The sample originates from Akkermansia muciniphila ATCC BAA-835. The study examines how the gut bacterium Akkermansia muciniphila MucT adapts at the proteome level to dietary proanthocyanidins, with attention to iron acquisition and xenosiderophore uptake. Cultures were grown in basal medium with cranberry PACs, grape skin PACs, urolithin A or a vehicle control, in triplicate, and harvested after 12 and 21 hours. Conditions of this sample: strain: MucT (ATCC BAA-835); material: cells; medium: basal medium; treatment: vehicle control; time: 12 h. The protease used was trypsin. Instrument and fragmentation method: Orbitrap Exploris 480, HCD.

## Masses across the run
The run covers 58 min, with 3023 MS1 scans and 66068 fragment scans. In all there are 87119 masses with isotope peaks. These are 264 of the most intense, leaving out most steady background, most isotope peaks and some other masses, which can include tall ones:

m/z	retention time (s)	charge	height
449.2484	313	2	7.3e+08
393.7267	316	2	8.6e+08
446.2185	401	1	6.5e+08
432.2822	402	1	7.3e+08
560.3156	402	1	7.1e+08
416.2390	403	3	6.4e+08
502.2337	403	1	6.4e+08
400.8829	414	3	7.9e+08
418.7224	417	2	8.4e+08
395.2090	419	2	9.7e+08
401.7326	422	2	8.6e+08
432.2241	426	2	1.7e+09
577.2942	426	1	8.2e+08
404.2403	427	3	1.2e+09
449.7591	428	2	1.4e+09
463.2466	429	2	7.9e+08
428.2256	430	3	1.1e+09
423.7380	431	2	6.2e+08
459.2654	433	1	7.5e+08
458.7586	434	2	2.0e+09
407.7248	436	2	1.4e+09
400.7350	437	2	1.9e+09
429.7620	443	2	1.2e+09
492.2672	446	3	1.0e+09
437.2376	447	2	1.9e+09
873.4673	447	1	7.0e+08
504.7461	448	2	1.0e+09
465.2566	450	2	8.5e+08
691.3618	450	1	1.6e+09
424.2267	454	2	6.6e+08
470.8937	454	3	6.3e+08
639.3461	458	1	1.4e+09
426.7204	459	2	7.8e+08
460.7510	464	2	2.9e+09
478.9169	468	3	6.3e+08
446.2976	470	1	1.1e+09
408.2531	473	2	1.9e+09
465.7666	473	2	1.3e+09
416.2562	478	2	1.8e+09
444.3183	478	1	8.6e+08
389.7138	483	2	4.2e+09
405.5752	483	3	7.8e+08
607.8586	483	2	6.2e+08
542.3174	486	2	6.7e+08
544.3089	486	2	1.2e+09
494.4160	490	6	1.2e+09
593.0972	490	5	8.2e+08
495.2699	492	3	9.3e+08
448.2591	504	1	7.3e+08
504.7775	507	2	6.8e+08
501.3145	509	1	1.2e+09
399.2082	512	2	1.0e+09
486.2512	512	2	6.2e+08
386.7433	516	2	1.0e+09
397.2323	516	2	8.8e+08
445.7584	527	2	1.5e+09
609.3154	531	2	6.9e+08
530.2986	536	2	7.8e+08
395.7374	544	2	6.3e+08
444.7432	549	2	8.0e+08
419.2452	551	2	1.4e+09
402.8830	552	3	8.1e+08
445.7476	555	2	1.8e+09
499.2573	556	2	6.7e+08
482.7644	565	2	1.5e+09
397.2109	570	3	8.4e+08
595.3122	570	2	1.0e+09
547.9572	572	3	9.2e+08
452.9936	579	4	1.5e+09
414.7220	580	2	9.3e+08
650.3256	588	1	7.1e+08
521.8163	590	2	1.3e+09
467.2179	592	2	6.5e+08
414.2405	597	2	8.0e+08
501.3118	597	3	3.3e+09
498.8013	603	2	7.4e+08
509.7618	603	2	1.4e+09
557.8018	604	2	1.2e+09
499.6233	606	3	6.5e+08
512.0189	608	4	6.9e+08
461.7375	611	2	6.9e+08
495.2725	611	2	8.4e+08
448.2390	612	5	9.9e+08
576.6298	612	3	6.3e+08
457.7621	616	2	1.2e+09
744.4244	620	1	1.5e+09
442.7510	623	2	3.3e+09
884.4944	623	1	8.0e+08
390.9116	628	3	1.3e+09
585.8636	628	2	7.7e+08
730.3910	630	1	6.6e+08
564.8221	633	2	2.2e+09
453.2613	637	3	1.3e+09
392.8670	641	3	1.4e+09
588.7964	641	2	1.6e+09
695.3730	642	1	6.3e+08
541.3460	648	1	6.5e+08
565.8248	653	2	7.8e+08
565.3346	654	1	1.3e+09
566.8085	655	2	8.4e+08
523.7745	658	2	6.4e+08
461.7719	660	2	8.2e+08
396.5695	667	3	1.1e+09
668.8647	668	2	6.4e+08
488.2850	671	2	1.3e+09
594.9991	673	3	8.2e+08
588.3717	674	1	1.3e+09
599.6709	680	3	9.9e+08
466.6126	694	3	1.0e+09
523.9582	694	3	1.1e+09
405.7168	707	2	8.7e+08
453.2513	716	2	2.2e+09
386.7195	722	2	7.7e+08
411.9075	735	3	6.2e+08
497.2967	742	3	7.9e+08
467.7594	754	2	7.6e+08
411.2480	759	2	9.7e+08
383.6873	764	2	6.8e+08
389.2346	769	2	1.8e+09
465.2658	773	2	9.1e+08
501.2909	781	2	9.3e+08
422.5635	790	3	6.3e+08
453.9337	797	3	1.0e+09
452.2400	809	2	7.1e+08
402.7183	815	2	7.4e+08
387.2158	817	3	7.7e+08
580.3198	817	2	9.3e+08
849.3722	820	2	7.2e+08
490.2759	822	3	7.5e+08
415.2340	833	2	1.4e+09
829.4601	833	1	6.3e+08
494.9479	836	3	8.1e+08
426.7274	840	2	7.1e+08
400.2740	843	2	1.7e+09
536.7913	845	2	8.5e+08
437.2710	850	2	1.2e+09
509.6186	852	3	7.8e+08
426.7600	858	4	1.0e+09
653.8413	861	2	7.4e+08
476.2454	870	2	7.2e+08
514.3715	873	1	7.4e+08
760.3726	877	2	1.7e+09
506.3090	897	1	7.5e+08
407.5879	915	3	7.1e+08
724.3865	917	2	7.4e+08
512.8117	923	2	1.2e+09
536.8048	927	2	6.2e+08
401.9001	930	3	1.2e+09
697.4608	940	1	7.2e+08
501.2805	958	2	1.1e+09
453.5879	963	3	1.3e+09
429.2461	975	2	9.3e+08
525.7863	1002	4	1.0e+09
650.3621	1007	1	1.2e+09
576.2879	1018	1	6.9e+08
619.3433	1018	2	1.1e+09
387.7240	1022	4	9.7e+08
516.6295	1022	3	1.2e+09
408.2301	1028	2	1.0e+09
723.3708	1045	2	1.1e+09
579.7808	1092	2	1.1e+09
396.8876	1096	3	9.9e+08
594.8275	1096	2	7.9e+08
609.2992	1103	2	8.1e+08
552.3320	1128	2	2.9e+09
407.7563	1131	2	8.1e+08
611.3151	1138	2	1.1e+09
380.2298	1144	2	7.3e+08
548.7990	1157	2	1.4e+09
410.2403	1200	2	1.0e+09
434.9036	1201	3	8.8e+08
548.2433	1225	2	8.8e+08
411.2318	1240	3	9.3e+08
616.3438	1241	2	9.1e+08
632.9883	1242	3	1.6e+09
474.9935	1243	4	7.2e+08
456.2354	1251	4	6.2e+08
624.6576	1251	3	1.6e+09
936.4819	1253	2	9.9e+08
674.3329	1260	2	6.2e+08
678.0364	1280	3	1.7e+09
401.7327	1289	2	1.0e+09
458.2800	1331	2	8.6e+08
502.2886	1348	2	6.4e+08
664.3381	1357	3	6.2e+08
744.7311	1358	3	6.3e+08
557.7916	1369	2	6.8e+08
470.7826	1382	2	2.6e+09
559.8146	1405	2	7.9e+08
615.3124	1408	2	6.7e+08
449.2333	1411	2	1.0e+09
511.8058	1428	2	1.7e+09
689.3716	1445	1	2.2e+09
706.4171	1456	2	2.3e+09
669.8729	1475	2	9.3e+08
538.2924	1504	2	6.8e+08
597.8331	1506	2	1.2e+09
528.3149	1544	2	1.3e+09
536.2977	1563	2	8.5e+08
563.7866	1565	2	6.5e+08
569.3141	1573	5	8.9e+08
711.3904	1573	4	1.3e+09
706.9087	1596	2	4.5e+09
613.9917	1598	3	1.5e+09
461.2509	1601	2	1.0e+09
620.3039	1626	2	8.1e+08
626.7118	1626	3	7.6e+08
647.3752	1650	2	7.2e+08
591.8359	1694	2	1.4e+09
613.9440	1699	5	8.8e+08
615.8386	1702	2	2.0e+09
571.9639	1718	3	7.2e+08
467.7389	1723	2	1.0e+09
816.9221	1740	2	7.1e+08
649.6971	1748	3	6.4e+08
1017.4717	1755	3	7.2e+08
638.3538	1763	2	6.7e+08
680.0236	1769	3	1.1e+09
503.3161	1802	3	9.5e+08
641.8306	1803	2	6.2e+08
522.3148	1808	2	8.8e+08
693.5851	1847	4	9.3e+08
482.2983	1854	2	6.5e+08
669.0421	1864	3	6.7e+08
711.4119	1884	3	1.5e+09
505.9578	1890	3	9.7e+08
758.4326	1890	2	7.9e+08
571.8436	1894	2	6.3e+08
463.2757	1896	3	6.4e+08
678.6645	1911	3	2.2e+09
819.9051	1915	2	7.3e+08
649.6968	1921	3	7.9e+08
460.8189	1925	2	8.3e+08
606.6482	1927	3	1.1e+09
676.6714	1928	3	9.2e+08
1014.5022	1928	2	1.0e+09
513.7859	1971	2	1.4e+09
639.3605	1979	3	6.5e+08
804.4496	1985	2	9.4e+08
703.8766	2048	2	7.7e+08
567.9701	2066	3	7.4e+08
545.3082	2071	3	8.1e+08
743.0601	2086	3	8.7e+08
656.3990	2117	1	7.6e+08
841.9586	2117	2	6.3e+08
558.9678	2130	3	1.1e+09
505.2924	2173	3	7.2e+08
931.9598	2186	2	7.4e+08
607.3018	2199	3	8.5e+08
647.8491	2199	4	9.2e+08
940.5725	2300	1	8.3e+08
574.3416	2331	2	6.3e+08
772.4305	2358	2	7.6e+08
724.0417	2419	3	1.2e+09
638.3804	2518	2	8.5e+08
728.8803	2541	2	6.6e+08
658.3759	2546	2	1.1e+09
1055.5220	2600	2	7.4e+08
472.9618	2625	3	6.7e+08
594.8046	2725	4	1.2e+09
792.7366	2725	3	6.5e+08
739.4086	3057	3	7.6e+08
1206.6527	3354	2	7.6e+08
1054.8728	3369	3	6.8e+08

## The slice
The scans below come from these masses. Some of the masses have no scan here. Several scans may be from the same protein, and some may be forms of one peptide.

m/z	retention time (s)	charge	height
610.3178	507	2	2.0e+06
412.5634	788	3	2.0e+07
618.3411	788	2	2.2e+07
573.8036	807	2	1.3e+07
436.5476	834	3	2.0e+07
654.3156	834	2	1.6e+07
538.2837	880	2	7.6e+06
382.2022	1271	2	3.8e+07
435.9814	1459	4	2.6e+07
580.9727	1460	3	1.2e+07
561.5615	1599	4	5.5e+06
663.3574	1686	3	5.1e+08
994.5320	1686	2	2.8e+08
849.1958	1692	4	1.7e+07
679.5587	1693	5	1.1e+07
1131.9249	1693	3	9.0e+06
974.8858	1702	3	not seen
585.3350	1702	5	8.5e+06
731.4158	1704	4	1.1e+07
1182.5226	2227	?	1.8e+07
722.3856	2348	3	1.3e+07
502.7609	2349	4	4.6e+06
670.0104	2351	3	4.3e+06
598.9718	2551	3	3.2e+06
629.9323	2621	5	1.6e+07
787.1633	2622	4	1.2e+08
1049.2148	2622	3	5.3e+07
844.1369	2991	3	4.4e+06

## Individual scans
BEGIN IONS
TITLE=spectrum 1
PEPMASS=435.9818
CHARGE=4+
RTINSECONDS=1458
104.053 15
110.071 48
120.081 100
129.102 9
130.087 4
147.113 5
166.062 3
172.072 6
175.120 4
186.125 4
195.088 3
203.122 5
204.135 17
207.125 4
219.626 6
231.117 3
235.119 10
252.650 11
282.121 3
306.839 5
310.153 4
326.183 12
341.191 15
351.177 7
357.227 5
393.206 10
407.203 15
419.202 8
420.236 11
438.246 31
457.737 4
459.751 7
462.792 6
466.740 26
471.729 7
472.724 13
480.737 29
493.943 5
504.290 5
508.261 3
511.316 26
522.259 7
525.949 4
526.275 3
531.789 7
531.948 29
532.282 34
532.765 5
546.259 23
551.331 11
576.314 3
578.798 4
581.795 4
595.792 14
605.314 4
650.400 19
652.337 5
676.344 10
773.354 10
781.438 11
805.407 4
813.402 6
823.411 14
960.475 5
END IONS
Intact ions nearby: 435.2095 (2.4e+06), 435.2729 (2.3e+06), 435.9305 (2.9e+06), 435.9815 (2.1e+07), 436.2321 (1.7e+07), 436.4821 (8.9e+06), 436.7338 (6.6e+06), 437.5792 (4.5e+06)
Annotated peaks:
mz,ion
147.113,y1 +K
204.135,y2 +G
341.191,y3 +H
438.246,y4 +P
219.626,y4²⁺
551.331,y5 +L
650.400,y6 +V
781.438,y7 +M
459.751,y8²⁺ +H
306.839,y8³⁺
605.314,y11²⁺ +FGS
531.948,y14³⁺ +DRI
419.202,b3 +FDR
532.282,b4 +I
823.411,b7 +FGS
960.475,b8 +H
480.737,b8²⁺
546.259,b9²⁺ +M
595.792,b10²⁺ +V
652.337,b11²⁺ +L
129.102,y1-H2O
130.087,y1-NH3
186.125,y2-H2O
420.236,y4-H2O
805.407,b7-H2O
471.729,b8-H2O²⁺
504.290,a4
195.088,internal HG
203.122,internal MV-CO
207.125,internal PH-CO
231.117,internal MV
235.119,internal PH
282.121,internal GSH
104.053,M immonium
110.071,H immonium
120.081,F immonium
Possible peptides: {"FDRIFGSHMVLPHGK": "99%"}
Source protein: Sialate O-acetylesterase domain-containing protein (Amuc_0454, B2UNI0)

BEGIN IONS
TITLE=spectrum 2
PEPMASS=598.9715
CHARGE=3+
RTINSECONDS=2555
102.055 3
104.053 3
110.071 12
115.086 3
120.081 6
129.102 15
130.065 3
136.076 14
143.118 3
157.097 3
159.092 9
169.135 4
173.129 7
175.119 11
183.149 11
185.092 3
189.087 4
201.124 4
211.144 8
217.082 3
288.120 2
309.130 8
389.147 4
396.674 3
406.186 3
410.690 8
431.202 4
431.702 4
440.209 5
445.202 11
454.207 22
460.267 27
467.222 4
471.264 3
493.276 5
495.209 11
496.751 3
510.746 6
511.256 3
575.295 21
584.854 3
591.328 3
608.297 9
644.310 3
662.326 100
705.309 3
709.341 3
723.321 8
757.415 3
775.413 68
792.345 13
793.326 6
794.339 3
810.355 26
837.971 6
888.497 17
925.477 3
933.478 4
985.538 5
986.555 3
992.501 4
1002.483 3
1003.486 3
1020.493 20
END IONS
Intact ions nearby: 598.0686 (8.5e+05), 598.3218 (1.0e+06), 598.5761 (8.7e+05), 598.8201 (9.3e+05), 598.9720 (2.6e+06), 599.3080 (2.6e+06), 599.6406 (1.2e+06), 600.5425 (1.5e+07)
Annotated peaks:
mz,ion
175.119,y1 +R
460.267,y3 +WV
575.295,y4 +D
662.326,y5 +S
775.413,y6 +I
888.497,y7 +L
985.538,y8 +P
493.276,y8²⁺
309.130,b3 +GNH
495.209,b4 +W
608.297,b5 +L
723.321,b6 +D
810.355,b7 +S
454.207,b8²⁺ +P
1020.493,b9 +L
510.746,b9²⁺
644.310,y5-H2O
705.309,b6-H2O
792.345,b7-H2O
793.326,b7-NH3
396.674,b7-H2O²⁺
445.202,b8-H2O²⁺
1002.483,b9-H2O
992.501,a9
157.097,internal SP-CO
173.129,internal IS-CO
183.149,internal PL-CO
185.092,internal SP
201.124,internal IS
211.144,internal PL
389.147,internal SDW
110.071,H immonium
159.092,W immonium
1003.486,b9-H2O isotope
Possible peptides: {"GNHWLDSPLISDWVR": "99%"}
Source protein: Sialate O-acetylesterase domain-containing protein (Amuc_0454, B2UNI0)

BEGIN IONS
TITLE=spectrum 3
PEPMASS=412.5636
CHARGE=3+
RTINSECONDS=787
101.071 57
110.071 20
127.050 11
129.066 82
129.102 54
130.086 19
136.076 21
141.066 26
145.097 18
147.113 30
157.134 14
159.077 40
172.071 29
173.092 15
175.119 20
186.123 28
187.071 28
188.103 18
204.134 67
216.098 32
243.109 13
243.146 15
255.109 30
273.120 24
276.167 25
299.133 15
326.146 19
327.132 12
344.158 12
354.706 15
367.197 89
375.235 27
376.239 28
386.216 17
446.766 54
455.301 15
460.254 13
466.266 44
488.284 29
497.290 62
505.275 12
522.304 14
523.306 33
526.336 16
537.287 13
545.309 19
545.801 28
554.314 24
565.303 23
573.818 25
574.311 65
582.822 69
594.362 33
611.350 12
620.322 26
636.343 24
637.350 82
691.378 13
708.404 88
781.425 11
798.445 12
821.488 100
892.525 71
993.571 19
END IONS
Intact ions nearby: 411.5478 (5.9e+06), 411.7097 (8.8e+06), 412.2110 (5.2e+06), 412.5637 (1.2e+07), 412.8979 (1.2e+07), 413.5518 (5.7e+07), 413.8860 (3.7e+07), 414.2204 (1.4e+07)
Annotated peaks:
mz,ion
147.113,y1 +K
204.134,y2 +G
367.197,y3 +Y
466.266,y4 +V
594.362,y5 +K
708.404,y6 +N
354.706,y6²⁺
821.488,y7 +L
892.525,y8 +A
446.766,y8²⁺
993.571,y9 +T
497.290,y9²⁺
554.314,y10²⁺ +N
582.822,y11²⁺ +G
129.066,b2 +AG
243.109,b3 +N
344.158,b4 +T
129.102,y1-H2O
130.086,y1-NH3
186.123,y2-H2O
691.378,y6-NH3
488.284,y9-H2O²⁺
545.309,y10-H2O²⁺
545.801,y10-NH3²⁺
573.818,y11-H2O²⁺
574.311,y11-NH3²⁺
326.146,b4-H2O
327.132,b4-NH3
101.071,a2
145.097,internal TA-CO
172.071,internal GN
173.092,internal TA
188.103,internal NT-CO
216.098,internal NT
243.146,internal NK
255.109,internal GNT-H2O
273.120,internal GNT
455.301,internal LNKV
505.275,internal NKVY
136.076,Y immonium
Possible peptides: {"AGNTALNKVYGK": "99%"}
Source protein: Sialate O-acetylesterase domain-containing protein (Amuc_0454, B2UNI0)

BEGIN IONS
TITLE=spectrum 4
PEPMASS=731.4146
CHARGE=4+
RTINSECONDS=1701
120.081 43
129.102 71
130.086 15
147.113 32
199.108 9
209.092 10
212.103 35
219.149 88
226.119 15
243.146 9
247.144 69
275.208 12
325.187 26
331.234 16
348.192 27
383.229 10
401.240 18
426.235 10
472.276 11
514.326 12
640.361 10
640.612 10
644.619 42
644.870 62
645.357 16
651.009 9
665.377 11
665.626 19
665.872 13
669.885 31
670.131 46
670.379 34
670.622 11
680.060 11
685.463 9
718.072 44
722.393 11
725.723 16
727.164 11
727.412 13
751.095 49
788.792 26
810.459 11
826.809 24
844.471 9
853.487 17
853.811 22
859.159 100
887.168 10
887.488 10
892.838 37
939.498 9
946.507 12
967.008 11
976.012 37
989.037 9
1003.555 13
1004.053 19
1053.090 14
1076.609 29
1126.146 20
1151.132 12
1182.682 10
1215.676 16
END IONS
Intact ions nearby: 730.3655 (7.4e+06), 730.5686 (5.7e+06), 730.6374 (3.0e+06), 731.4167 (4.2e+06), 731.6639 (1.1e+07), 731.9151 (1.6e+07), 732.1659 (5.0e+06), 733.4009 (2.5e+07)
Annotated peaks:
mz,ion
147.113,y1 +K
275.208,y2 +K
685.463,y6
680.060,y18³⁺
1076.609,y19²⁺ +N
718.072,y19³⁺
1126.146,y20²⁺ +V
751.095,y20³⁺
1182.682,y21²⁺ +L
788.792,y21³⁺
826.809,y22³⁺ +N
859.159,y23³⁺ +P
644.619,y23⁴⁺
892.838,y24³⁺ +T
669.885,y24⁴⁺
247.144,b2 +FV
348.192,b3 +T
129.102,y1-H2O
130.086,y1-NH3
219.149,a2
727.164,p-NH3⁴⁺
199.108,internal TP
212.103,internal PN
325.187,internal PNL
426.235,internal TPNL
120.081,F immonium
644.870,y23⁴⁺ isotope
670.131,y24⁴⁺ isotope
670.379,y24⁴⁺ 2nd isotope
727.412,p-NH3⁴⁺ isotope
Possible peptides: {"FVTPNLVNGNQLPARPFRTDTPVLKK": "90%"}
Source protein: Sialate O-acetylesterase domain-containing protein (Amuc_0454, B2UNI0)

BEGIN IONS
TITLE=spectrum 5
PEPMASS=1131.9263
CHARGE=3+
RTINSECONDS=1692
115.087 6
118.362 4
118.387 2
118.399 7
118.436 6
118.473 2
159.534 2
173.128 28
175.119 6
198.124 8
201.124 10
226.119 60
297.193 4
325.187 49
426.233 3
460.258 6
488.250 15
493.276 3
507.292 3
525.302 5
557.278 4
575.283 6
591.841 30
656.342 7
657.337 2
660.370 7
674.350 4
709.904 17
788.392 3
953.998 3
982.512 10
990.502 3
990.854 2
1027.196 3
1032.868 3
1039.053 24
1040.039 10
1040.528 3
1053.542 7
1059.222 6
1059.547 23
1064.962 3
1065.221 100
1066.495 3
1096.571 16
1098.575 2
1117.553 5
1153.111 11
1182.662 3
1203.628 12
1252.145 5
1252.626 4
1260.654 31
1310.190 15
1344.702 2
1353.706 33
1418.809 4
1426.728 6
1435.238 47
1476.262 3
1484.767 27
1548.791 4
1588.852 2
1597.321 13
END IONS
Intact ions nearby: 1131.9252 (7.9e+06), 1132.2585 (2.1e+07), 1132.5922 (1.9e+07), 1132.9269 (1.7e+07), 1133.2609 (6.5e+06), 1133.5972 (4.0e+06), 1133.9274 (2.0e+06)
Annotated peaks:
mz,ion
175.119,y1 +R
460.258,y4 +VGE
1182.662,y10
591.841,y10²⁺
660.370,y11²⁺ +H
1418.809,y12 +V
709.904,y12²⁺
953.998,y17²⁺
982.512,y18²⁺ +G
1039.053,y19²⁺ +L
1096.571,y20²⁺ +D
1153.111,y21²⁺ +I
1203.628,y22²⁺ +T
1260.654,y23²⁺ +N
1310.190,y24²⁺ +V
1353.706,y25²⁺ +S
1435.238,y26²⁺ +Y
1484.767,y27²⁺ +V
1548.791,y28²⁺ +Q
1032.868,y28³⁺
1597.321,y29²⁺ +P
1065.221,y29³⁺
201.124,b2 +TV
426.233,b4 +PQ
525.302,b5 +V
1252.145,y23-NH3²⁺
1344.702,y25-H2O²⁺
1426.728,y26-NH3²⁺
1476.262,y27-NH3²⁺
507.292,b5-H2O
173.128,a2
198.124,internal PQ-CO
226.119,internal PQ
325.187,internal VPQ
488.250,internal PQVY
575.283,internal PQVYS
674.350,internal PQVYSV
Possible peptides: {"TVPQVYSVNTIDLGSTNADVHPPFKRPVGER": "99%"}
Source protein: Sialate O-acetylesterase domain-containing protein (Amuc_0454, B2UNI0)

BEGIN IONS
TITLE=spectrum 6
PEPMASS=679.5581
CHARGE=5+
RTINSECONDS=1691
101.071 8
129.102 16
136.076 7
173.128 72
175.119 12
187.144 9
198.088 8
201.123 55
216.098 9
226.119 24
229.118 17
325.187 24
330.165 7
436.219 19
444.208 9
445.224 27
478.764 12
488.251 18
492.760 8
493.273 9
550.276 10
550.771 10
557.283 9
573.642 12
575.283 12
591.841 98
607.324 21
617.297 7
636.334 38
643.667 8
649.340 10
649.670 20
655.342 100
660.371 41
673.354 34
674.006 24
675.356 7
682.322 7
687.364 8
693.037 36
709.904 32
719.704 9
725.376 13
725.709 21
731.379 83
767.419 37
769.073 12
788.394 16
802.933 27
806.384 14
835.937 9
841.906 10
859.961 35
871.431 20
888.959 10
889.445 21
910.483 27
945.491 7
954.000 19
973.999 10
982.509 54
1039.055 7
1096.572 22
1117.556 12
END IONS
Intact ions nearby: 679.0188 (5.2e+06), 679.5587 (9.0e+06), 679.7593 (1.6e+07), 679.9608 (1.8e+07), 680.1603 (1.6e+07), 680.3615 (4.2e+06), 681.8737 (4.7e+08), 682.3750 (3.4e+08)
The same neutral mass as scan 5, at another charge and at about the same time. Recurring here: that scan's y1, y10²⁺, y11²⁺, y12²⁺, y17²⁺, y18²⁺, y19²⁺ and y20²⁺.
Annotated peaks:
mz,ion
175.119,y1 +R
591.841,y10²⁺
660.371,y11²⁺ +H
709.904,y12²⁺ +V
767.419,y13²⁺ +D
802.933,y14²⁺ +A
859.961,y15²⁺ +N
573.642,y15³⁺
910.483,y16²⁺ +T
607.324,y16³⁺
954.000,y17²⁺ +S
636.334,y17³⁺
982.509,y18²⁺ +G
655.342,y18³⁺
1039.055,y19²⁺ +L
693.037,y19³⁺
1096.572,y20²⁺ +D
731.379,y20³⁺
769.073,y21³⁺ +I
201.123,b2 +TV
945.491,y17-NH3²⁺
973.999,y18-NH3²⁺
173.128,a2
198.088,internal NT-H2O
216.098,internal NT
226.119,internal PQ
229.118,internal ID
325.187,internal VPQ
330.165,internal TID
444.208,internal NTID
488.251,internal PQVY
575.283,internal PQVYS
101.071,Q immonium
136.076,Y immonium
Possible peptides: {"TVPQVYSVNTIDLGSTNADVHPPFKRPVGER": "90%"}
Source protein: Sialate O-acetylesterase domain-containing protein (Amuc_0454, B2UNI0)

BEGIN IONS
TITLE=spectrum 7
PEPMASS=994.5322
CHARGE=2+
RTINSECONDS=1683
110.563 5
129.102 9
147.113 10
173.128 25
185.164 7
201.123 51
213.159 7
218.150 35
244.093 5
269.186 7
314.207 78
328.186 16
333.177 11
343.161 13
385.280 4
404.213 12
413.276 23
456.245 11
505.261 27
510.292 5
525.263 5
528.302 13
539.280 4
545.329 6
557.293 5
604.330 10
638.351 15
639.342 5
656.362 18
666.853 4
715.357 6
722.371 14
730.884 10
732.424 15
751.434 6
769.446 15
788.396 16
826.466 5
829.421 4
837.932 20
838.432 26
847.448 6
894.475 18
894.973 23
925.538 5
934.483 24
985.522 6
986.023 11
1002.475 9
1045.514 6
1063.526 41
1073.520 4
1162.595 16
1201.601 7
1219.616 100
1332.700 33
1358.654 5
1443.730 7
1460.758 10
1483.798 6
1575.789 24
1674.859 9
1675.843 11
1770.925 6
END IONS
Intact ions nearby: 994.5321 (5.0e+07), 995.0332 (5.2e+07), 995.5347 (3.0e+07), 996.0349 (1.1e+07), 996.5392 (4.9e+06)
Annotated peaks:
mz,ion
147.113,y1 +K
218.150,y2 +A
333.177,y3 +D
404.213,y4 +A
505.261,y5 +T
604.330,y6 +V
732.424,y7 +K
847.448,y8 +D
934.483,y9 +S
1063.526,y10 +E
1162.595,y11 +V
1219.616,y12 +G
1332.700,y13 +L
666.853,y13²⁺
1460.758,y14 +Q
730.884,y14²⁺
1575.789,y15 +D
788.396,y15²⁺
1674.859,y16 +V
837.932,y16²⁺
894.475,y17²⁺ +I
201.123,b2 +SI
314.207,b3 +I
413.276,b4 +V
528.302,b5 +D
656.362,b6 +Q
769.446,b7 +L
826.466,b8 +G
925.538,b9 +V
1483.798,b14
1770.925,b17 +TAD
129.102,y1-H2O
1045.514,y10-H2O
1201.601,y12-H2O
1443.730,y14-NH3
722.371,y14-NH3²⁺
829.421,y16-NH3²⁺
510.292,b5-H2O
638.351,b6-H2O
751.434,b7-H2O
173.128,a2
385.280,a4
985.522,p-H2O²⁺
986.023,p-NH3²⁺
185.164,internal IV-CO
213.159,internal IV
244.093,internal DQ
328.186,internal IVD
343.161,internal VDQ
456.245,internal IVDQ
838.432,y16²⁺ isotope
894.973,y17²⁺ isotope
Possible peptides: {"SIIVDQLGVESDKVTADAK": "99%"}
Source protein: Acyl carrier protein (acpP, B2UQS2)

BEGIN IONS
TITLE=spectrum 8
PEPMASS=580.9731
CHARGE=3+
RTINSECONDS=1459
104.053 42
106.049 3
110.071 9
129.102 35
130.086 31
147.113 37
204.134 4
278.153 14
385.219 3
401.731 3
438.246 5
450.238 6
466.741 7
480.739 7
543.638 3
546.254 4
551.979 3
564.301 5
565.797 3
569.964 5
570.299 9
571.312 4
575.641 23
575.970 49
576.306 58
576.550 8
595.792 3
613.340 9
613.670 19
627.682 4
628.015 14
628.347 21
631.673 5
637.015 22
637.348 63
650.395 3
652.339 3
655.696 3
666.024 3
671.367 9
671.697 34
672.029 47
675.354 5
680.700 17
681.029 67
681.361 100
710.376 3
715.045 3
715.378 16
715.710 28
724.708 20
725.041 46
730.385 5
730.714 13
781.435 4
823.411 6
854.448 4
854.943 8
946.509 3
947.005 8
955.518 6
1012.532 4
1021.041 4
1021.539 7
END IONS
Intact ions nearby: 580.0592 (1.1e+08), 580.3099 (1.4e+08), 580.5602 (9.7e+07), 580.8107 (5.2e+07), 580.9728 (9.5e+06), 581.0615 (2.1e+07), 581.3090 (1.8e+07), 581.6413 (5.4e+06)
Same neutral mass as scan 1, at another charge and at about the same time. Recurring here: scan 1's b9²⁺, b10²⁺, b11²⁺, y1, y2, y4, y6 and y7.
Annotated peaks:
mz,ion
147.113,y1 +K
204.134,y2 +G
438.246,y4 +PH
650.395,y6 +VL
781.435,y7 +M
823.411,b7
480.739,b8²⁺ +H
546.254,b9²⁺ +M
595.792,b10²⁺ +V
652.339,b11²⁺ +L
129.102,y1-H2O
130.086,y1-NH3
104.053,M immonium
110.071,H immonium
Possible peptides: {"FDRIFGSHMVLPHGK": "99%"}
Source protein: Sialate O-acetylesterase domain-containing protein (Amuc_0454, B2UNI0)

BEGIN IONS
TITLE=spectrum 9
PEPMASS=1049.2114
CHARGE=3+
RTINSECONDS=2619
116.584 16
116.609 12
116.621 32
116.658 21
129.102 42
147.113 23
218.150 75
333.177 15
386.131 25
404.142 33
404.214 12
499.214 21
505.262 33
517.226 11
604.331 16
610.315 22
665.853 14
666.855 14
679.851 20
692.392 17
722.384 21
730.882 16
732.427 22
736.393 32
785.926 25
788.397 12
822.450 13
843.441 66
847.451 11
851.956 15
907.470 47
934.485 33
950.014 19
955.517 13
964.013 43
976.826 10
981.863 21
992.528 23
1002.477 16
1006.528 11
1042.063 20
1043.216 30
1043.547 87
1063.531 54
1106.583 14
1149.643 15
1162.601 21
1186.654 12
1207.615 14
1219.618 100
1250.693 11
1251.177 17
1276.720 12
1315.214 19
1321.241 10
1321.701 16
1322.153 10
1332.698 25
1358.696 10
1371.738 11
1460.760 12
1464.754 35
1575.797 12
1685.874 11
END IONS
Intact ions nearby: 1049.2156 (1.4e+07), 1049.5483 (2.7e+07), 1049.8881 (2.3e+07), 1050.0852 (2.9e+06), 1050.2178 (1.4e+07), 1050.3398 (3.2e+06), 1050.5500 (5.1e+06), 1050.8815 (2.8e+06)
Compared with scan 7, this peptide measures about 1157.56 Da heavier. Shared peaks include scan 7's y11, y12, y13, y13²⁺, y14, y14²⁺, y15 and y15²⁺. Moved by the same mass: that scan's b2 to 1358.696 (b12 here), b5 to 1685.874 (b15 here).
Annotated peaks:
mz,ion
147.113,y1 +K
218.150,y2 +A
333.177,y3 +D
404.214,y4 +A
505.262,y5 +T
604.331,y6 +V
732.427,y7 +K
847.451,y8 +D
934.485,y9 +S
1063.531,y10 +E
1162.601,y11 +V
1219.618,y12 +G
610.315,y12²⁺
1332.698,y13 +L
666.855,y13²⁺
1460.760,y14 +Q
730.882,y14²⁺
1575.797,y15 +D
788.397,y15²⁺
1250.693,y23²⁺
1315.214,y24²⁺ +E
981.863,y27³⁺ +NSI
404.142,b4
517.226,b5 +I
1002.477,b9
1358.696,b12 +RSI
679.851,b12²⁺
736.393,b13²⁺ +I
785.926,b14²⁺ +V
1685.874,b15 +D
843.441,b15²⁺
907.470,b16²⁺ +Q
964.013,b17²⁺ +L
992.528,b18²⁺ +G
1042.063,b19²⁺ +V
1106.583,b20²⁺ +E
1207.615,b22²⁺ +SD
1464.754,b27²⁺
129.102,y1-H2O
386.131,b4-H2O
499.214,b5-H2O
1043.216,p-H2O³⁺
1043.547,p-NH3³⁺
Possible peptides: {"SDNSIEEKVRSIIVDQLGVESDKVTADAK": "99%"}
Source protein: Acyl carrier protein (acpP, B2UQS2)

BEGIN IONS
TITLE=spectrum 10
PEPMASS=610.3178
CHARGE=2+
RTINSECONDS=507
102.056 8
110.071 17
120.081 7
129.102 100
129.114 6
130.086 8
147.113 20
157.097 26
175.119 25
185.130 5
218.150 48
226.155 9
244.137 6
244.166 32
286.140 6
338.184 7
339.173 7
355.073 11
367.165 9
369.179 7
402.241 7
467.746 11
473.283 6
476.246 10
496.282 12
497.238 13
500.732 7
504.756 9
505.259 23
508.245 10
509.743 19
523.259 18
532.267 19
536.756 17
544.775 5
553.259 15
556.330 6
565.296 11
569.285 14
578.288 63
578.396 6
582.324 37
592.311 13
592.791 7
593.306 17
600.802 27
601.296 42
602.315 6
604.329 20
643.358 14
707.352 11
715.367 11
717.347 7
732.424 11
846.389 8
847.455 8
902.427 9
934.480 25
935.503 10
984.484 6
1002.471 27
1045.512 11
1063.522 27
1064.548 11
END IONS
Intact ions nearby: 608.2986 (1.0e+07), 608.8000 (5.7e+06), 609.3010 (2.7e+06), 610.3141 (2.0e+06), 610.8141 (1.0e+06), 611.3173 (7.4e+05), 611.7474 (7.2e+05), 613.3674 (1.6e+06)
Against scan 7, this peptide measures about 768.43 Da lighter. The peaks in common include scan 7's y1, y2, y5, y6, y7, y8, y9 and y10. Shifted by that mass: scan 7's b14 to 715.367 (b7 here).
Annotated peaks:
mz,ion
147.113,y1 +K
218.150,y2 +A
505.259,y5 +TAD
604.329,y6 +V
732.424,y7 +K
847.455,y8 +D
934.480,y9 +S
467.746,y9²⁺
1063.522,y10 +E
532.267,y10²⁺
157.097,b2 +GV
286.140,b3 +E
715.367,b7
1002.471,b10 +TAD
130.086,y1-NH3
1045.512,y10-H2O
523.259,y10-H2O²⁺
129.102,a2
102.056,E immonium
Possible peptides: {"GVESDKVTADAK": "90%"}
Source protein: Acyl carrier protein (acpP, B2UQS2)

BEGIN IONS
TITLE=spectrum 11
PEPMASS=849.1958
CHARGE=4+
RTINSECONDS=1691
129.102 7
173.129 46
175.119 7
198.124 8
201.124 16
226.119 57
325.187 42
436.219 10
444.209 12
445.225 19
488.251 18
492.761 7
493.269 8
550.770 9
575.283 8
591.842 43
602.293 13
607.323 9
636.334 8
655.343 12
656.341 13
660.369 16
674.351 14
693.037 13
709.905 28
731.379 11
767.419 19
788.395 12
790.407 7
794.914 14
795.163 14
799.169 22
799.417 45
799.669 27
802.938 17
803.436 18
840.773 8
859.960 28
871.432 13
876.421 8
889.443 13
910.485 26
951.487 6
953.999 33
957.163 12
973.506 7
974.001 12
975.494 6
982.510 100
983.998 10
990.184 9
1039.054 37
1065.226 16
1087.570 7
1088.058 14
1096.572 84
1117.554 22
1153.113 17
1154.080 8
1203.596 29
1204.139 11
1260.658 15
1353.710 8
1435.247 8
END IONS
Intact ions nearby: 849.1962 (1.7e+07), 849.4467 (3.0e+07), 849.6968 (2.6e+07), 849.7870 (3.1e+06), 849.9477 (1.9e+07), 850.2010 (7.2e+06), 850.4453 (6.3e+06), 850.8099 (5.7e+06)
The same neutral mass as scan 6, in a different charge state and at about the same time. The peaks in common include that scan's y17²⁺, y17³⁺, y18²⁺, y18³⁺, y19²⁺, y19³⁺, y20²⁺ and y20³⁺.
Annotated peaks:
mz,ion
175.119,y1 +R
591.842,y10²⁺
660.369,y11²⁺ +H
709.905,y12²⁺ +V
767.419,y13²⁺ +D
802.938,y14²⁺ +A
859.960,y15²⁺ +N
910.485,y16²⁺ +T
607.323,y16³⁺
953.999,y17²⁺ +S
636.334,y17³⁺
982.510,y18²⁺ +G
655.343,y18³⁺
1039.054,y19²⁺ +L
693.037,y19³⁺
1096.572,y20²⁺ +D
731.379,y20³⁺
1153.113,y21²⁺ +I
1260.658,y23²⁺ +NT
840.773,y23³⁺
1353.710,y25²⁺ +SV
1435.247,y26²⁺ +Y
957.163,y26³⁺
990.184,y27³⁺ +V
1065.226,y29³⁺ +PQ
799.169,y29⁴⁺
201.124,b2 +TV
1203.596,b23²⁺
973.506,y18-H2O²⁺
974.001,y18-NH3²⁺
1087.570,y20-H2O²⁺
1088.058,y20-NH3²⁺
173.129,a2
198.124,internal PQ-CO
226.119,internal PQ
325.187,internal VPQ
444.209,internal NTID
488.251,internal PQVY
575.283,internal PQVYS
674.351,internal PQVYSV
799.417,y29⁴⁺ isotope
799.669,y29⁴⁺ 2nd isotope
803.436,y14²⁺ isotope
Possible peptides: {"TVPQVYSVNTIDLGSTNADVHPPFKRPVGER": "99%"}
Source protein: Sialate O-acetylesterase domain-containing protein (Amuc_0454, B2UNI0)

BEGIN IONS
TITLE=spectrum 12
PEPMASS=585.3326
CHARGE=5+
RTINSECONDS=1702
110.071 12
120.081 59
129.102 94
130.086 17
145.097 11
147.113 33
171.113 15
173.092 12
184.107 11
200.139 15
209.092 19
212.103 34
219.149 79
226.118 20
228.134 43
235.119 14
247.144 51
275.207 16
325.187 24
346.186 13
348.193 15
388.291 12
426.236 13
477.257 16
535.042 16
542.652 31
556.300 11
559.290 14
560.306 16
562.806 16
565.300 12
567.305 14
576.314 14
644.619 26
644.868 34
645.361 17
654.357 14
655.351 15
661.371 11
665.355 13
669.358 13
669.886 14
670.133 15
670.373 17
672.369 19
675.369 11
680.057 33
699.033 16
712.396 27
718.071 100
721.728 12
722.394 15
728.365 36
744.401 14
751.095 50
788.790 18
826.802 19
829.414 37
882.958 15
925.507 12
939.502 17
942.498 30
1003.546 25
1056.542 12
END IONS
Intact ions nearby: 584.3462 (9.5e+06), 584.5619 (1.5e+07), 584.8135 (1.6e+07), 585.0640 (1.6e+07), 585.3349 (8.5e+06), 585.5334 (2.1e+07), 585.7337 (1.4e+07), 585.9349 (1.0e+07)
The same neutral mass as scan 4, at another charge and at about the same time. The peaks in common include that scan's b3, y1, y2, y18³⁺, y19³⁺, y20³⁺, y21³⁺ and y22³⁺.
Annotated peaks:
mz,ion
147.113,y1 +K
275.207,y2 +K
388.291,y3 +L
542.652,y14³⁺
680.057,y18³⁺
718.071,y19³⁺ +N
751.095,y20³⁺ +V
788.790,y21³⁺ +L
826.802,y22³⁺ +N
247.144,b2 +FV
348.193,b3 +T
559.290,b5 +PN
672.369,b6 +L
942.498,b9 +VNG
1056.542,b10 +N
129.102,y1-H2O
130.086,y1-NH3
654.357,b6-H2O
655.351,b6-NH3
219.149,a2
184.107,internal PN-CO
200.139,internal NL-CO
212.103,internal PN
228.134,internal NL
325.187,internal PNL
426.236,internal TPNL
120.081,F immonium
Possible peptides: {"FVTPNLVNGNQLPARPFRTDTPVLKK": "99%"}
Source protein: Sialate O-acetylesterase domain-containing protein (Amuc_0454, B2UNI0)

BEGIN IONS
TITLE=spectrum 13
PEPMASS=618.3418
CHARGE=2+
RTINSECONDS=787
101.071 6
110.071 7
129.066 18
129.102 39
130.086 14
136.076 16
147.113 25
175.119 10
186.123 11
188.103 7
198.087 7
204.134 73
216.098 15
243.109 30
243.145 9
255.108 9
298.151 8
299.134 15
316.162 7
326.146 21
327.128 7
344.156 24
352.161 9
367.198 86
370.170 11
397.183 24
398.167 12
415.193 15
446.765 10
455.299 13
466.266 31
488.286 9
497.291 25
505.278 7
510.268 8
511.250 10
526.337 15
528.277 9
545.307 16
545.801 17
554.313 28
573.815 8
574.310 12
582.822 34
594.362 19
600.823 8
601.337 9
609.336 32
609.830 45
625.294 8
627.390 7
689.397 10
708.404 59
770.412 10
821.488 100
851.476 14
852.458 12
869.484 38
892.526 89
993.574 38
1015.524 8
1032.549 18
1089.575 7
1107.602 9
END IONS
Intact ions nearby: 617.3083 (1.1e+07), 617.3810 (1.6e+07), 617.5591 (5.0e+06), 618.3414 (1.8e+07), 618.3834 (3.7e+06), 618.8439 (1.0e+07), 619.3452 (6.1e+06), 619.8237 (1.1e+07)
Same neutral mass as scan 3, at another charge and at about the same time. Recurring here: that scan's y6, y7, y8, y8²⁺, y9, y9²⁺, y10²⁺ and y11²⁺.
Annotated peaks:
mz,ion
147.113,y1 +K
204.134,y2 +G
367.198,y3 +Y
466.266,y4 +V
594.362,y5 +K
708.404,y6 +N
821.488,y7 +L
892.526,y8 +A
446.765,y8²⁺
993.574,y9 +T
497.291,y9²⁺
554.313,y10²⁺ +N
582.822,y11²⁺ +G
129.066,b2 +AG
243.109,b3 +N
344.156,b4 +T
415.193,b5 +A
528.277,b6 +L
770.412,b8 +NK
869.484,b9 +V
1032.549,b10 +Y
1089.575,b11 +G
129.102,y1-H2O
130.086,y1-NH3
186.123,y2-H2O
488.286,y9-H2O²⁺
545.307,y10-H2O²⁺
545.801,y10-NH3²⁺
573.815,y11-H2O²⁺
574.310,y11-NH3²⁺
326.146,b4-H2O
327.128,b4-NH3
397.183,b5-H2O
398.167,b5-NH3
510.268,b6-H2O
511.250,b6-NH3
625.294,b7-NH3
851.476,b9-H2O
852.458,b9-NH3
1015.524,b10-NH3
101.071,a2
316.162,a4
609.336,p-H2O²⁺
609.830,p-NH3²⁺
188.103,internal NT-CO
198.087,internal NT-H2O
216.098,internal NT
243.145,internal NK
455.299,internal LNKV
505.278,internal NKVY
136.076,Y immonium
Possible peptides: {"AGNTALNKVYGK": "99%"}
Source protein: Sialate O-acetylesterase domain-containing protein (Amuc_0454, B2UNI0)

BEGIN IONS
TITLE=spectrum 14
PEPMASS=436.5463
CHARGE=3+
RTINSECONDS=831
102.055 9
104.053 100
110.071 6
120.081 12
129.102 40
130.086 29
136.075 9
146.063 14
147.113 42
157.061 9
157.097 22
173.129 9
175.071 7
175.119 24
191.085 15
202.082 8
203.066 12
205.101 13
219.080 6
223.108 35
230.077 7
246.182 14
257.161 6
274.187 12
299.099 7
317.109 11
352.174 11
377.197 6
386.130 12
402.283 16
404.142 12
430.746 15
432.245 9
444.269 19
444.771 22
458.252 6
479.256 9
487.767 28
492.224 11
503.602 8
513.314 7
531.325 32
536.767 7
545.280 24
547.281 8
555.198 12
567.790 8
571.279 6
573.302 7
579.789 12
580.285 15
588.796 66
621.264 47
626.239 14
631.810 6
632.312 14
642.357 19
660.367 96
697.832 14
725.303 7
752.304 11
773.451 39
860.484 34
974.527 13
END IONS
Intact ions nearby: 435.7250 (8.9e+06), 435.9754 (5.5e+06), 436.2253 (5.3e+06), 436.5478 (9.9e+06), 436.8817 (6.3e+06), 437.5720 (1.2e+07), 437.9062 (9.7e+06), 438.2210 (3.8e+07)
Annotated peaks:
mz,ion
175.119,y1 +R
274.187,y2 +V
402.283,y3 +K
531.325,y4 +E
660.367,y5 +E
773.451,y6 +I
860.484,y7 +S
430.746,y7²⁺
974.527,y8 +N
487.767,y8²⁺
545.280,y9²⁺ +D
588.796,y10²⁺ +S
219.080,b2 +MS
257.161,y2-NH3
513.314,y4-H2O
642.357,y5-H2O
479.256,y8-NH3²⁺
536.767,y9-NH3²⁺
579.789,y10-H2O²⁺
580.285,y10-NH3²⁺
191.085,a2
175.071,internal SD-CO
202.082,internal NS
203.066,internal SD
230.077,internal DN
299.099,internal SDN-H2O
317.109,internal SDN
404.142,internal SDNS
102.055,E immonium
104.053,M immonium
Possible peptides: {"MSDNSIEEKVR": "99%"}
Source protein: Acyl carrier protein (acpP, B2UQS2)

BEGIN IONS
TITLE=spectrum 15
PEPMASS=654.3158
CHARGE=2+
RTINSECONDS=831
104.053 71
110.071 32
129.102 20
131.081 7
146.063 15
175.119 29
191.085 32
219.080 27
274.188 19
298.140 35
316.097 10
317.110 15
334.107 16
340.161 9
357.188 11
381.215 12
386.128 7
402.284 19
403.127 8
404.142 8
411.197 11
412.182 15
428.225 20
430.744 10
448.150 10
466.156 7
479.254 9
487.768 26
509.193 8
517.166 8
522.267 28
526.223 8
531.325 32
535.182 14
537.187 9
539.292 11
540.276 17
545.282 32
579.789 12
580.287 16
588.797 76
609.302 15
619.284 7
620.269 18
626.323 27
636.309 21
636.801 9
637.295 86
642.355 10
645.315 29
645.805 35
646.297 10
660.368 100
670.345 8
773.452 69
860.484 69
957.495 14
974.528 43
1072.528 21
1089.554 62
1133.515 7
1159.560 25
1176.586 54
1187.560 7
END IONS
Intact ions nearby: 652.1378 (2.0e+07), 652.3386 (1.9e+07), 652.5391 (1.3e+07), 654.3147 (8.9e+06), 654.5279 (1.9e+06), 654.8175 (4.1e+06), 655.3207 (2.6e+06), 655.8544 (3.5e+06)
Same neutral mass as scan 14, at another charge and at about the same time. The peaks in common include that scan's y5, y6, y7, y7²⁺, y8, y8²⁺, y9²⁺ and y10²⁺.
Annotated peaks:
mz,ion
175.119,y1 +R
274.188,y2 +V
402.284,y3 +K
531.325,y4 +E
660.368,y5 +E
773.452,y6 +I
860.484,y7 +S
430.744,y7²⁺
974.528,y8 +N
487.768,y8²⁺
1089.554,y9 +D
545.282,y9²⁺
1176.586,y10 +S
588.797,y10²⁺
219.080,b2 +MS
334.107,b3 +D
448.150,b4 +N
535.182,b5 +S
1133.515,b10
642.355,y5-H2O
957.495,y8-NH3
479.254,y8-NH3²⁺
1072.528,y9-NH3
1159.560,y10-NH3
579.789,y10-H2O²⁺
580.287,y10-NH3²⁺
316.097,b3-H2O
517.166,b5-H2O
191.085,a2
645.315,p-H2O²⁺
645.805,p-NH3²⁺
317.110,internal SDN
404.142,internal SDNS
104.053,M immonium
Possible peptides: {"MSDNSIEEKVR": "99%"}
Source protein: Acyl carrier protein (acpP, B2UQS2)

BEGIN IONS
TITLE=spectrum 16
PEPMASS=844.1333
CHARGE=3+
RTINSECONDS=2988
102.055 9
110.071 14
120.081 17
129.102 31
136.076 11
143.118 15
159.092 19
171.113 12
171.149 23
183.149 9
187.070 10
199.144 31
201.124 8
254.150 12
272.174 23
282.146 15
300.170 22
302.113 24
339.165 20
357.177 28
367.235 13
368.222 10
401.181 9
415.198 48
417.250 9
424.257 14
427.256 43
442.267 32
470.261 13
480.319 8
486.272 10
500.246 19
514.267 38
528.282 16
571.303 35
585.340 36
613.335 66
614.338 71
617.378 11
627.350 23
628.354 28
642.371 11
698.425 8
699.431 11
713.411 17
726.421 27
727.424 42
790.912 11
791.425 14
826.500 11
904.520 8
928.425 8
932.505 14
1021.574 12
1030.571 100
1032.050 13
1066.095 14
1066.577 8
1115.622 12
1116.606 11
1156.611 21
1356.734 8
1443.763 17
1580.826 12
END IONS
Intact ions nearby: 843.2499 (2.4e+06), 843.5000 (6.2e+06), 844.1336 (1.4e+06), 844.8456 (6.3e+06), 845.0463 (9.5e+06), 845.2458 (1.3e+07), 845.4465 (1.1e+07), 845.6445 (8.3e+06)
Annotated peaks:
mz,ion
272.174,y2 +PR
642.371,y5 +AWL
713.411,y6 +A
826.500,y7 +I
1156.611,y11
1356.734,y13 +SL
1443.763,y14 +S
1580.826,y15 +H
790.912,y15²⁺
932.505,y18²⁺ +GII
1030.571,y20²⁺ +PV
1115.622,y22²⁺ +GI
187.070,b2 +EG
357.177,b4 +LG
470.261,b5 +I
1021.574,y20-H2O²⁺
282.146,b3-H2O
339.165,b4-H2O
102.055,a1
442.267,a5
254.150,internal PVG
367.235,internal GIPV
480.319,internal PVGII
617.378,internal PVGIIH
110.071,H immonium
159.092,W immonium
Possible peptides: {"EGLGIPVGIIHSSLGGSEIAAWLPR as its M+1 isotope": "90%", "EGLGIPVGIIHSSLGGSEIAAWIPR as its M+1 isotope": "10%"}
Source protein: Sialate O-acetylesterase domain-containing protein (Amuc_0454, B2UNI0)

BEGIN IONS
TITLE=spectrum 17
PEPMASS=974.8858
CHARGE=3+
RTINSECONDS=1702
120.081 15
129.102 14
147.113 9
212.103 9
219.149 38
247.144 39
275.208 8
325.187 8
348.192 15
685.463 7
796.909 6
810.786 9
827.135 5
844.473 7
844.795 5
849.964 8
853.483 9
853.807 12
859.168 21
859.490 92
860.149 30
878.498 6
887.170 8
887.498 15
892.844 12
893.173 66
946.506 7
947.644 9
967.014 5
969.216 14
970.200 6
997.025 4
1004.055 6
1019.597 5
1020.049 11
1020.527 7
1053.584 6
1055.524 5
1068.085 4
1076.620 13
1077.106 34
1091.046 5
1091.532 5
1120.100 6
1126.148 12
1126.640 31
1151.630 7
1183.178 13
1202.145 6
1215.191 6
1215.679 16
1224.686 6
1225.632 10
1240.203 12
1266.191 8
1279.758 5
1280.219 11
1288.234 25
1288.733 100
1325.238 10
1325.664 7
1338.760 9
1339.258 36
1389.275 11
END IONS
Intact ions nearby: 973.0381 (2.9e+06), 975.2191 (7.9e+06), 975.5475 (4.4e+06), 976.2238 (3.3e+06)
The same neutral mass as scan 4, at another charge and at about the same time. Shared peaks include that scan's b2, b3, y1, y2, y6, y19²⁺, y20²⁺ and y24³⁺.
Annotated peaks:
mz,ion
147.113,y1 +K
275.208,y2 +K
685.463,y6
1019.597,y18²⁺
1076.620,y19²⁺ +N
1126.148,y20²⁺ +V
1288.234,y23²⁺ +PNL
1338.760,y24²⁺ +T
892.844,y24³⁺
247.144,b2 +FV
348.192,b3 +T
129.102,y1-H2O
1068.085,y19-NH3²⁺
1053.584,b19-NH3²⁺
219.149,a2
969.216,p-NH3³⁺
325.187,internal PNL
120.081,F immonium
1126.640,y20²⁺ isotope
Possible peptides: {"FVTPNLVNGNQLPARPFRTDTPVLKK": "90%"}
Source protein: Sialate O-acetylesterase domain-containing protein (Amuc_0454, B2UNI0)

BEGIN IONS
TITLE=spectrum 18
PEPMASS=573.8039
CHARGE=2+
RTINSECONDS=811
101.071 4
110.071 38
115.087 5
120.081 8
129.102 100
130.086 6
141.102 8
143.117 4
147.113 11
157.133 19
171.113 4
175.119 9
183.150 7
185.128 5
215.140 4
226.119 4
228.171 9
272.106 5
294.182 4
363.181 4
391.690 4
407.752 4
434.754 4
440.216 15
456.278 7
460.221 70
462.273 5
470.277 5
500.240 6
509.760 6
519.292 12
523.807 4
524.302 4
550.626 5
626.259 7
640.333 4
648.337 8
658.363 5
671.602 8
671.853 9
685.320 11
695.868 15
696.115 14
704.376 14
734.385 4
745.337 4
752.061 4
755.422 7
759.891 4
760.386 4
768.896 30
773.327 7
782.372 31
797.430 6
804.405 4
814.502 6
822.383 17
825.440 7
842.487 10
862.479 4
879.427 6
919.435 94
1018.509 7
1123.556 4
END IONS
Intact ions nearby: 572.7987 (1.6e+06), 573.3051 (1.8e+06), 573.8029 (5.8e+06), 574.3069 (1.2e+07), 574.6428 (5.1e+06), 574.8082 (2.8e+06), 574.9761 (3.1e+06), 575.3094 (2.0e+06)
Annotated peaks:
mz,ion
147.113,y1 +K
294.182,y2 +F
462.273,y4 +PA
519.292,y5 +G
648.337,y6 +E
822.383,y7 +C(pam)
919.435,y8 +P
460.221,y8²⁺
1018.509,y9 +V
509.760,y9²⁺
228.171,b2 +KV
129.102,y1-H2O
130.086,y1-NH3
226.119,internal GPA
626.259,internal PC(pam)EGPA
120.081,F immonium
Possible peptides: {"KVPC(pam)EGPAFK": "90%"}
Source protein: Sialate O-acetylesterase domain-containing protein (Amuc_0454, B2UNI0)

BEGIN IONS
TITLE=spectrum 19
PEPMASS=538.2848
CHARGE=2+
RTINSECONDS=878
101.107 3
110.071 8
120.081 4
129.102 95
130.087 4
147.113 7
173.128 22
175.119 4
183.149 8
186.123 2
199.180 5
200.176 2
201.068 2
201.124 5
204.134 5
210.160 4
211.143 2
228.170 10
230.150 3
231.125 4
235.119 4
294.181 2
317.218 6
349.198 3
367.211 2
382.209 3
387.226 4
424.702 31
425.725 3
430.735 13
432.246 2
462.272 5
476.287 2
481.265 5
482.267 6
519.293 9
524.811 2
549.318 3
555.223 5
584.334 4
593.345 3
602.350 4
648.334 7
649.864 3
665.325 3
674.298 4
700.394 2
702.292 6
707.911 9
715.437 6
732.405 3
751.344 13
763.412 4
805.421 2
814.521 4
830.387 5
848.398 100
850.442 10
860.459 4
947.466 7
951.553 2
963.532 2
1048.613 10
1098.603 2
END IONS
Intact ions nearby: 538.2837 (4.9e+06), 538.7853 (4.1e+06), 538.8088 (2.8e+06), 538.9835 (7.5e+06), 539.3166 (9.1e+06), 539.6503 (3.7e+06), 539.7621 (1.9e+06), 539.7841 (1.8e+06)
Against scan 18, the neutral mass is about 71.04 Da lighter. Recurring here: that scan's b2, y1, y2, y4, y5 and y6. Shifted by that mass, divided by the ion's charge: that scan's y7 to 751.344, y8 to 848.398, y8²⁺ to 424.702, y9 to 947.466.
Annotated peaks:
mz,ion
147.113,y1 +K
294.181,y2 +F
462.272,y4 +PA
519.293,y5 +G
648.334,y6 +E
751.344,y7 +C
848.398,y8 +P
424.702,y8²⁺
947.466,y9 +V
228.170,b2 +KV
129.102,y1-H2O
130.087,y1-NH3
830.387,y8-H2O
210.160,b2-H2O
211.143,b2-NH3
101.107,a1
200.176,a2
201.068,internal PC
555.223,internal PCEGPA
120.081,F immonium
Possible peptides: {"KVPCEGPAFK": "99%"}
Source protein: Sialate O-acetylesterase domain-containing protein (Amuc_0454, B2UNI0)
Another precursor seems to contribute: TVTKHPHVLAVDLGK [z=3] - b2 201.124, y2 204.134, y3 317.218, y4 432.246, y6 602.350, y7 715.437, y10 1048.613

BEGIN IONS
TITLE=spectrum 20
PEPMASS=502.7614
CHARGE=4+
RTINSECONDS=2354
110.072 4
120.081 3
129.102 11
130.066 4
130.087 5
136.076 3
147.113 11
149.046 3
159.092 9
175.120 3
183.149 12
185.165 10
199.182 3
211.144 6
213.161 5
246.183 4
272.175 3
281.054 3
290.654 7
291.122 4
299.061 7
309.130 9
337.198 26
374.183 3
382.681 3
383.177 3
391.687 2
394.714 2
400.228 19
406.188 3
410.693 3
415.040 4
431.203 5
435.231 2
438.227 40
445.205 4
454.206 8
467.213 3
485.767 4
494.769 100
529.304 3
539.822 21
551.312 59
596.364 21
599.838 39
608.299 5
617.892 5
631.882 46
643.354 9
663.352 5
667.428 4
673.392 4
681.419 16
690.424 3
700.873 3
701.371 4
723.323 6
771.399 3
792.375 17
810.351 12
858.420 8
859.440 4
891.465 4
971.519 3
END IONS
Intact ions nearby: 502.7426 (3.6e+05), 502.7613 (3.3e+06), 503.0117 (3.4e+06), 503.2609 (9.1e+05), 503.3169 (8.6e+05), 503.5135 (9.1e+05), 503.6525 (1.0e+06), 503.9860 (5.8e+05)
Compared with scan 2, the neutral mass is about 213.12 Da heavier. The peaks in common include that scan's b3, b5, b6, b7, b8²⁺ and y1. Shifted by that mass, divided by the ion's charge: scan 2's y3 to 673.392 (y5 here), y8²⁺ to 599.838 (y10²⁺ here).
Annotated peaks:
mz,ion
175.120,y1 +R
130.087,y3³⁺ +RG
673.392,y5 +WV
337.198,y5²⁺
394.714,y6²⁺ +D
438.227,y7²⁺ +S
494.769,y8²⁺ +I
551.312,y9²⁺ +L
599.838,y10²⁺ +P
400.228,y10³⁺
643.354,y11²⁺ +S
700.873,y12²⁺ +D
309.130,b3 +GNH
608.299,b5 +WL
723.323,b6 +D
810.351,b7 +S
454.206,b8²⁺ +P
858.420,y7-NH3
485.767,y8-H2O²⁺
291.122,b3-H2O
445.205,b8-H2O²⁺
183.149,internal PL-CO
211.144,internal PL
110.072,H immonium
159.092,W immonium
701.371,y12²⁺ isotope
Possible peptides: {"GNHWLDSPLISDWVRGR": "99%"}
Source protein: Sialate O-acetylesterase domain-containing protein (Amuc_0454, B2UNI0)

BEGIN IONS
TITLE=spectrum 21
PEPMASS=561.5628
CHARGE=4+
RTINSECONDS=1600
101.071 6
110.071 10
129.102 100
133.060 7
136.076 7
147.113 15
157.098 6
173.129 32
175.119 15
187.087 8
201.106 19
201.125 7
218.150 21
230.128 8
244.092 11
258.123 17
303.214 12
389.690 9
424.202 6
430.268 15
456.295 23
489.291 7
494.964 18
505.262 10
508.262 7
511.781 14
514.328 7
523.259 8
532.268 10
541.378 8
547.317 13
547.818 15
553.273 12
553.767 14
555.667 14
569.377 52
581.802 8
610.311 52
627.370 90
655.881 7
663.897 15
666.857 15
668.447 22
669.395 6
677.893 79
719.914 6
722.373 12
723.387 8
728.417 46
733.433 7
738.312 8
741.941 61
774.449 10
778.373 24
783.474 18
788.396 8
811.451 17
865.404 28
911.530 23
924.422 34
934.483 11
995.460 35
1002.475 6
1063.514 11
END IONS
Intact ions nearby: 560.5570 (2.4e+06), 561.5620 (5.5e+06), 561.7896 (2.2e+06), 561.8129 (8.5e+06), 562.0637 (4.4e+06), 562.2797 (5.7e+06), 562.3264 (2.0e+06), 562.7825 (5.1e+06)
Relative to scan 7, the neutral mass is about 255.17 Da heavier. Shared peaks include that scan's y1, y2, y5, y9, y13²⁺ and y15²⁺. Shifted by that mass: scan 7's b2 to 456.295 (b4 here), b3 to 569.377 (b5 here), b4 to 668.447 (b6 here), b5 to 783.474 (b7 here), b6 to 911.530 (b8 here).
Annotated peaks:
mz,ion
147.113,y1 +K
218.150,y2 +A
505.262,y5 +TAD
934.483,y9
532.268,y10²⁺ +E
581.802,y11²⁺ +V
610.311,y12²⁺ +G
666.857,y13²⁺ +L
788.396,y15²⁺ +DQ
456.295,b4
569.377,b5 +I
668.447,b6 +V
783.474,b7 +D
911.530,b8 +Q
129.102,y1-H2O
201.125,y2-NH3
523.259,y10-H2O²⁺
722.373,y14-NH3²⁺
811.451,b15-H2O²⁺
101.071,Q immonium
Possible peptides: {"VRSIIVDQLGVESDKVTADAK": "99%"}
Source protein: Acyl carrier protein (acpP, B2UQS2)

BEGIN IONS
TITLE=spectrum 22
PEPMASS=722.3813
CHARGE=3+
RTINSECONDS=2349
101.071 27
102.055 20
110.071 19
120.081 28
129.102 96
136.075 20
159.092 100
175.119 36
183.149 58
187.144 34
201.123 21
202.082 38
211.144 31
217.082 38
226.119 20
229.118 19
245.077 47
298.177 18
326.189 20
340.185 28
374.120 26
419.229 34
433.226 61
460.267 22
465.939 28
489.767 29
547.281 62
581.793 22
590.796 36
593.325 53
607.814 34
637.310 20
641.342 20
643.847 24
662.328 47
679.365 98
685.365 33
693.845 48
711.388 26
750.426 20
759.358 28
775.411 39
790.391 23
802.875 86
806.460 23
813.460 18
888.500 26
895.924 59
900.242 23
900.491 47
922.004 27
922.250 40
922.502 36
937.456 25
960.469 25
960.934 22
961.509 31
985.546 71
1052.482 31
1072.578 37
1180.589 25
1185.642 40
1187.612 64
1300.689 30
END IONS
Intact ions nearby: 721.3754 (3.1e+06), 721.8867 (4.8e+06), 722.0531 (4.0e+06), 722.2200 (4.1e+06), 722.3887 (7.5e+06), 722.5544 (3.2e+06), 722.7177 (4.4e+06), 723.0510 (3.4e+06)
Relative to scan 2, the neutral mass is about 370.23 Da heavier. Recurring here: scan 2's y1, y3, y5, y6, y7 and y8. Shifted by that mass: that scan's b3 to 679.365 (b6 here), b7 to 1180.589 (b10 here).
Annotated peaks:
mz,ion
175.119,y1 +R
460.267,y3 +WV
662.328,y5 +SD
775.411,y6 +I
888.500,y7 +L
985.546,y8 +P
1072.578,y9 +S
1187.612,y10 +D
1300.689,y11 +L
679.365,b6
340.185,b6²⁺
433.226,b7²⁺ +W
489.767,b8²⁺ +L
547.281,b9²⁺ +D
1180.589,b10 +S
590.796,b10²⁺
961.509,b8-NH3
581.793,b10-H2O²⁺
187.144,a2
183.149,internal PL-CO
201.123,internal IS
211.144,internal PL
229.118,internal LD
298.177,internal SPL
110.071,H immonium
159.092,W immonium
Possible peptides: {"TLRGNHWLDSPLISDWVR": "99%"}
Source protein: Sialate O-acetylesterase domain-containing protein (Amuc_0454, B2UNI0)

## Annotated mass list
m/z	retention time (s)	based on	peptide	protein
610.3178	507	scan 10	GVESDKVTADAK	acpP
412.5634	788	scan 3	AGNTALNKVYGK	Sialate O-acetylesterase domain-containing protein (B2UNI0)
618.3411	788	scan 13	AGNTALNKVYGK	Sialate O-acetylesterase domain-containing protein (B2UNI0)
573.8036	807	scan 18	KVPC(pam)EGPAFK	Sialate O-acetylesterase domain-containing protein (B2UNI0)
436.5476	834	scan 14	MSDNSIEEKVR	acpP
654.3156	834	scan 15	MSDNSIEEKVR	acpP
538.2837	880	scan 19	KVPCEGPAFK	Sialate O-acetylesterase domain-containing protein (B2UNI0)
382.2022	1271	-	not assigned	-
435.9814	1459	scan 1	FDRIFGSHMVLPHGK	Sialate O-acetylesterase domain-containing protein (B2UNI0)
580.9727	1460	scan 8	FDRIFGSHMVLPHGK	Sialate O-acetylesterase domain-containing protein (B2UNI0)
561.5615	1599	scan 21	VRSIIVDQLGVESDKVTADAK	acpP
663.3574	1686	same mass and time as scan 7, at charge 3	SIIVDQLGVESDKVTADAK	acpP
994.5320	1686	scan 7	SIIVDQLGVESDKVTADAK	acpP
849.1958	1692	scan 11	TVPQVYSVNTIDLGSTNADVHPPFKRPVGER	Sialate O-acetylesterase domain-containing protein (B2UNI0)
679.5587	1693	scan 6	TVPQVYSVNTIDLGSTNADVHPPFKRPVGER	Sialate O-acetylesterase domain-containing protein (B2UNI0)
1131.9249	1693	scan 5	TVPQVYSVNTIDLGSTNADVHPPFKRPVGER	Sialate O-acetylesterase domain-containing protein (B2UNI0)
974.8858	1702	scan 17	FVTPNLVNGNQLPARPFRTDTPVLKK	Sialate O-acetylesterase domain-containing protein (B2UNI0)
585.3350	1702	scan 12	FVTPNLVNGNQLPARPFRTDTPVLKK	Sialate O-acetylesterase domain-containing protein (B2UNI0)
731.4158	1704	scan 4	FVTPNLVNGNQLPARPFRTDTPVLKK	Sialate O-acetylesterase domain-containing protein (B2UNI0)
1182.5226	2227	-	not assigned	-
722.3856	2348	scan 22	TLRGNHWLDSPLISDWVR	Sialate O-acetylesterase domain-containing protein (B2UNI0)
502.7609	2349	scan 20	GNHWLDSPLISDWVRGR	Sialate O-acetylesterase domain-containing protein (B2UNI0)
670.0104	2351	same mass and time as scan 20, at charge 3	GNHWLDSPLISDWVRGR	Sialate O-acetylesterase domain-containing protein (B2UNI0)
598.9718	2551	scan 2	GNHWLDSPLISDWVR	Sialate O-acetylesterase domain-containing protein (B2UNI0)
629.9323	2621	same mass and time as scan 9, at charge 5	SDNSIEEKVRSIIVDQLGVESDKVTADAK	acpP
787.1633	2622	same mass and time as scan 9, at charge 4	SDNSIEEKVRSIIVDQLGVESDKVTADAK	acpP
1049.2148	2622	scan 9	SDNSIEEKVRSIIVDQLGVESDKVTADAK	acpP
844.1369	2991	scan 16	EGLGIPVGIIHSSLGGSEIAAWLPR as its M+1 isotope	Sialate O-acetylesterase domain-containing protein (B2UNI0)

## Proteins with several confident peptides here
- Scans 1, 2, 3, 4, 5, 6, 8, 11, 12, 13, 16, 17, 18, 19, 20 and 22: 9 peptides of Sialate O-acetylesterase domain-containing protein (Amuc_0454, B2UNI0). These scans cover residues 25-39, 196-220, 231-250, 359-411 and 487-512 of its 512 residues.
- Scans 7, 9, 10, 14, 15 and 21: 5 peptides of Acyl carrier protein (acpP, B2UQS2). These scans cover residues 1-30 of its 80 residues.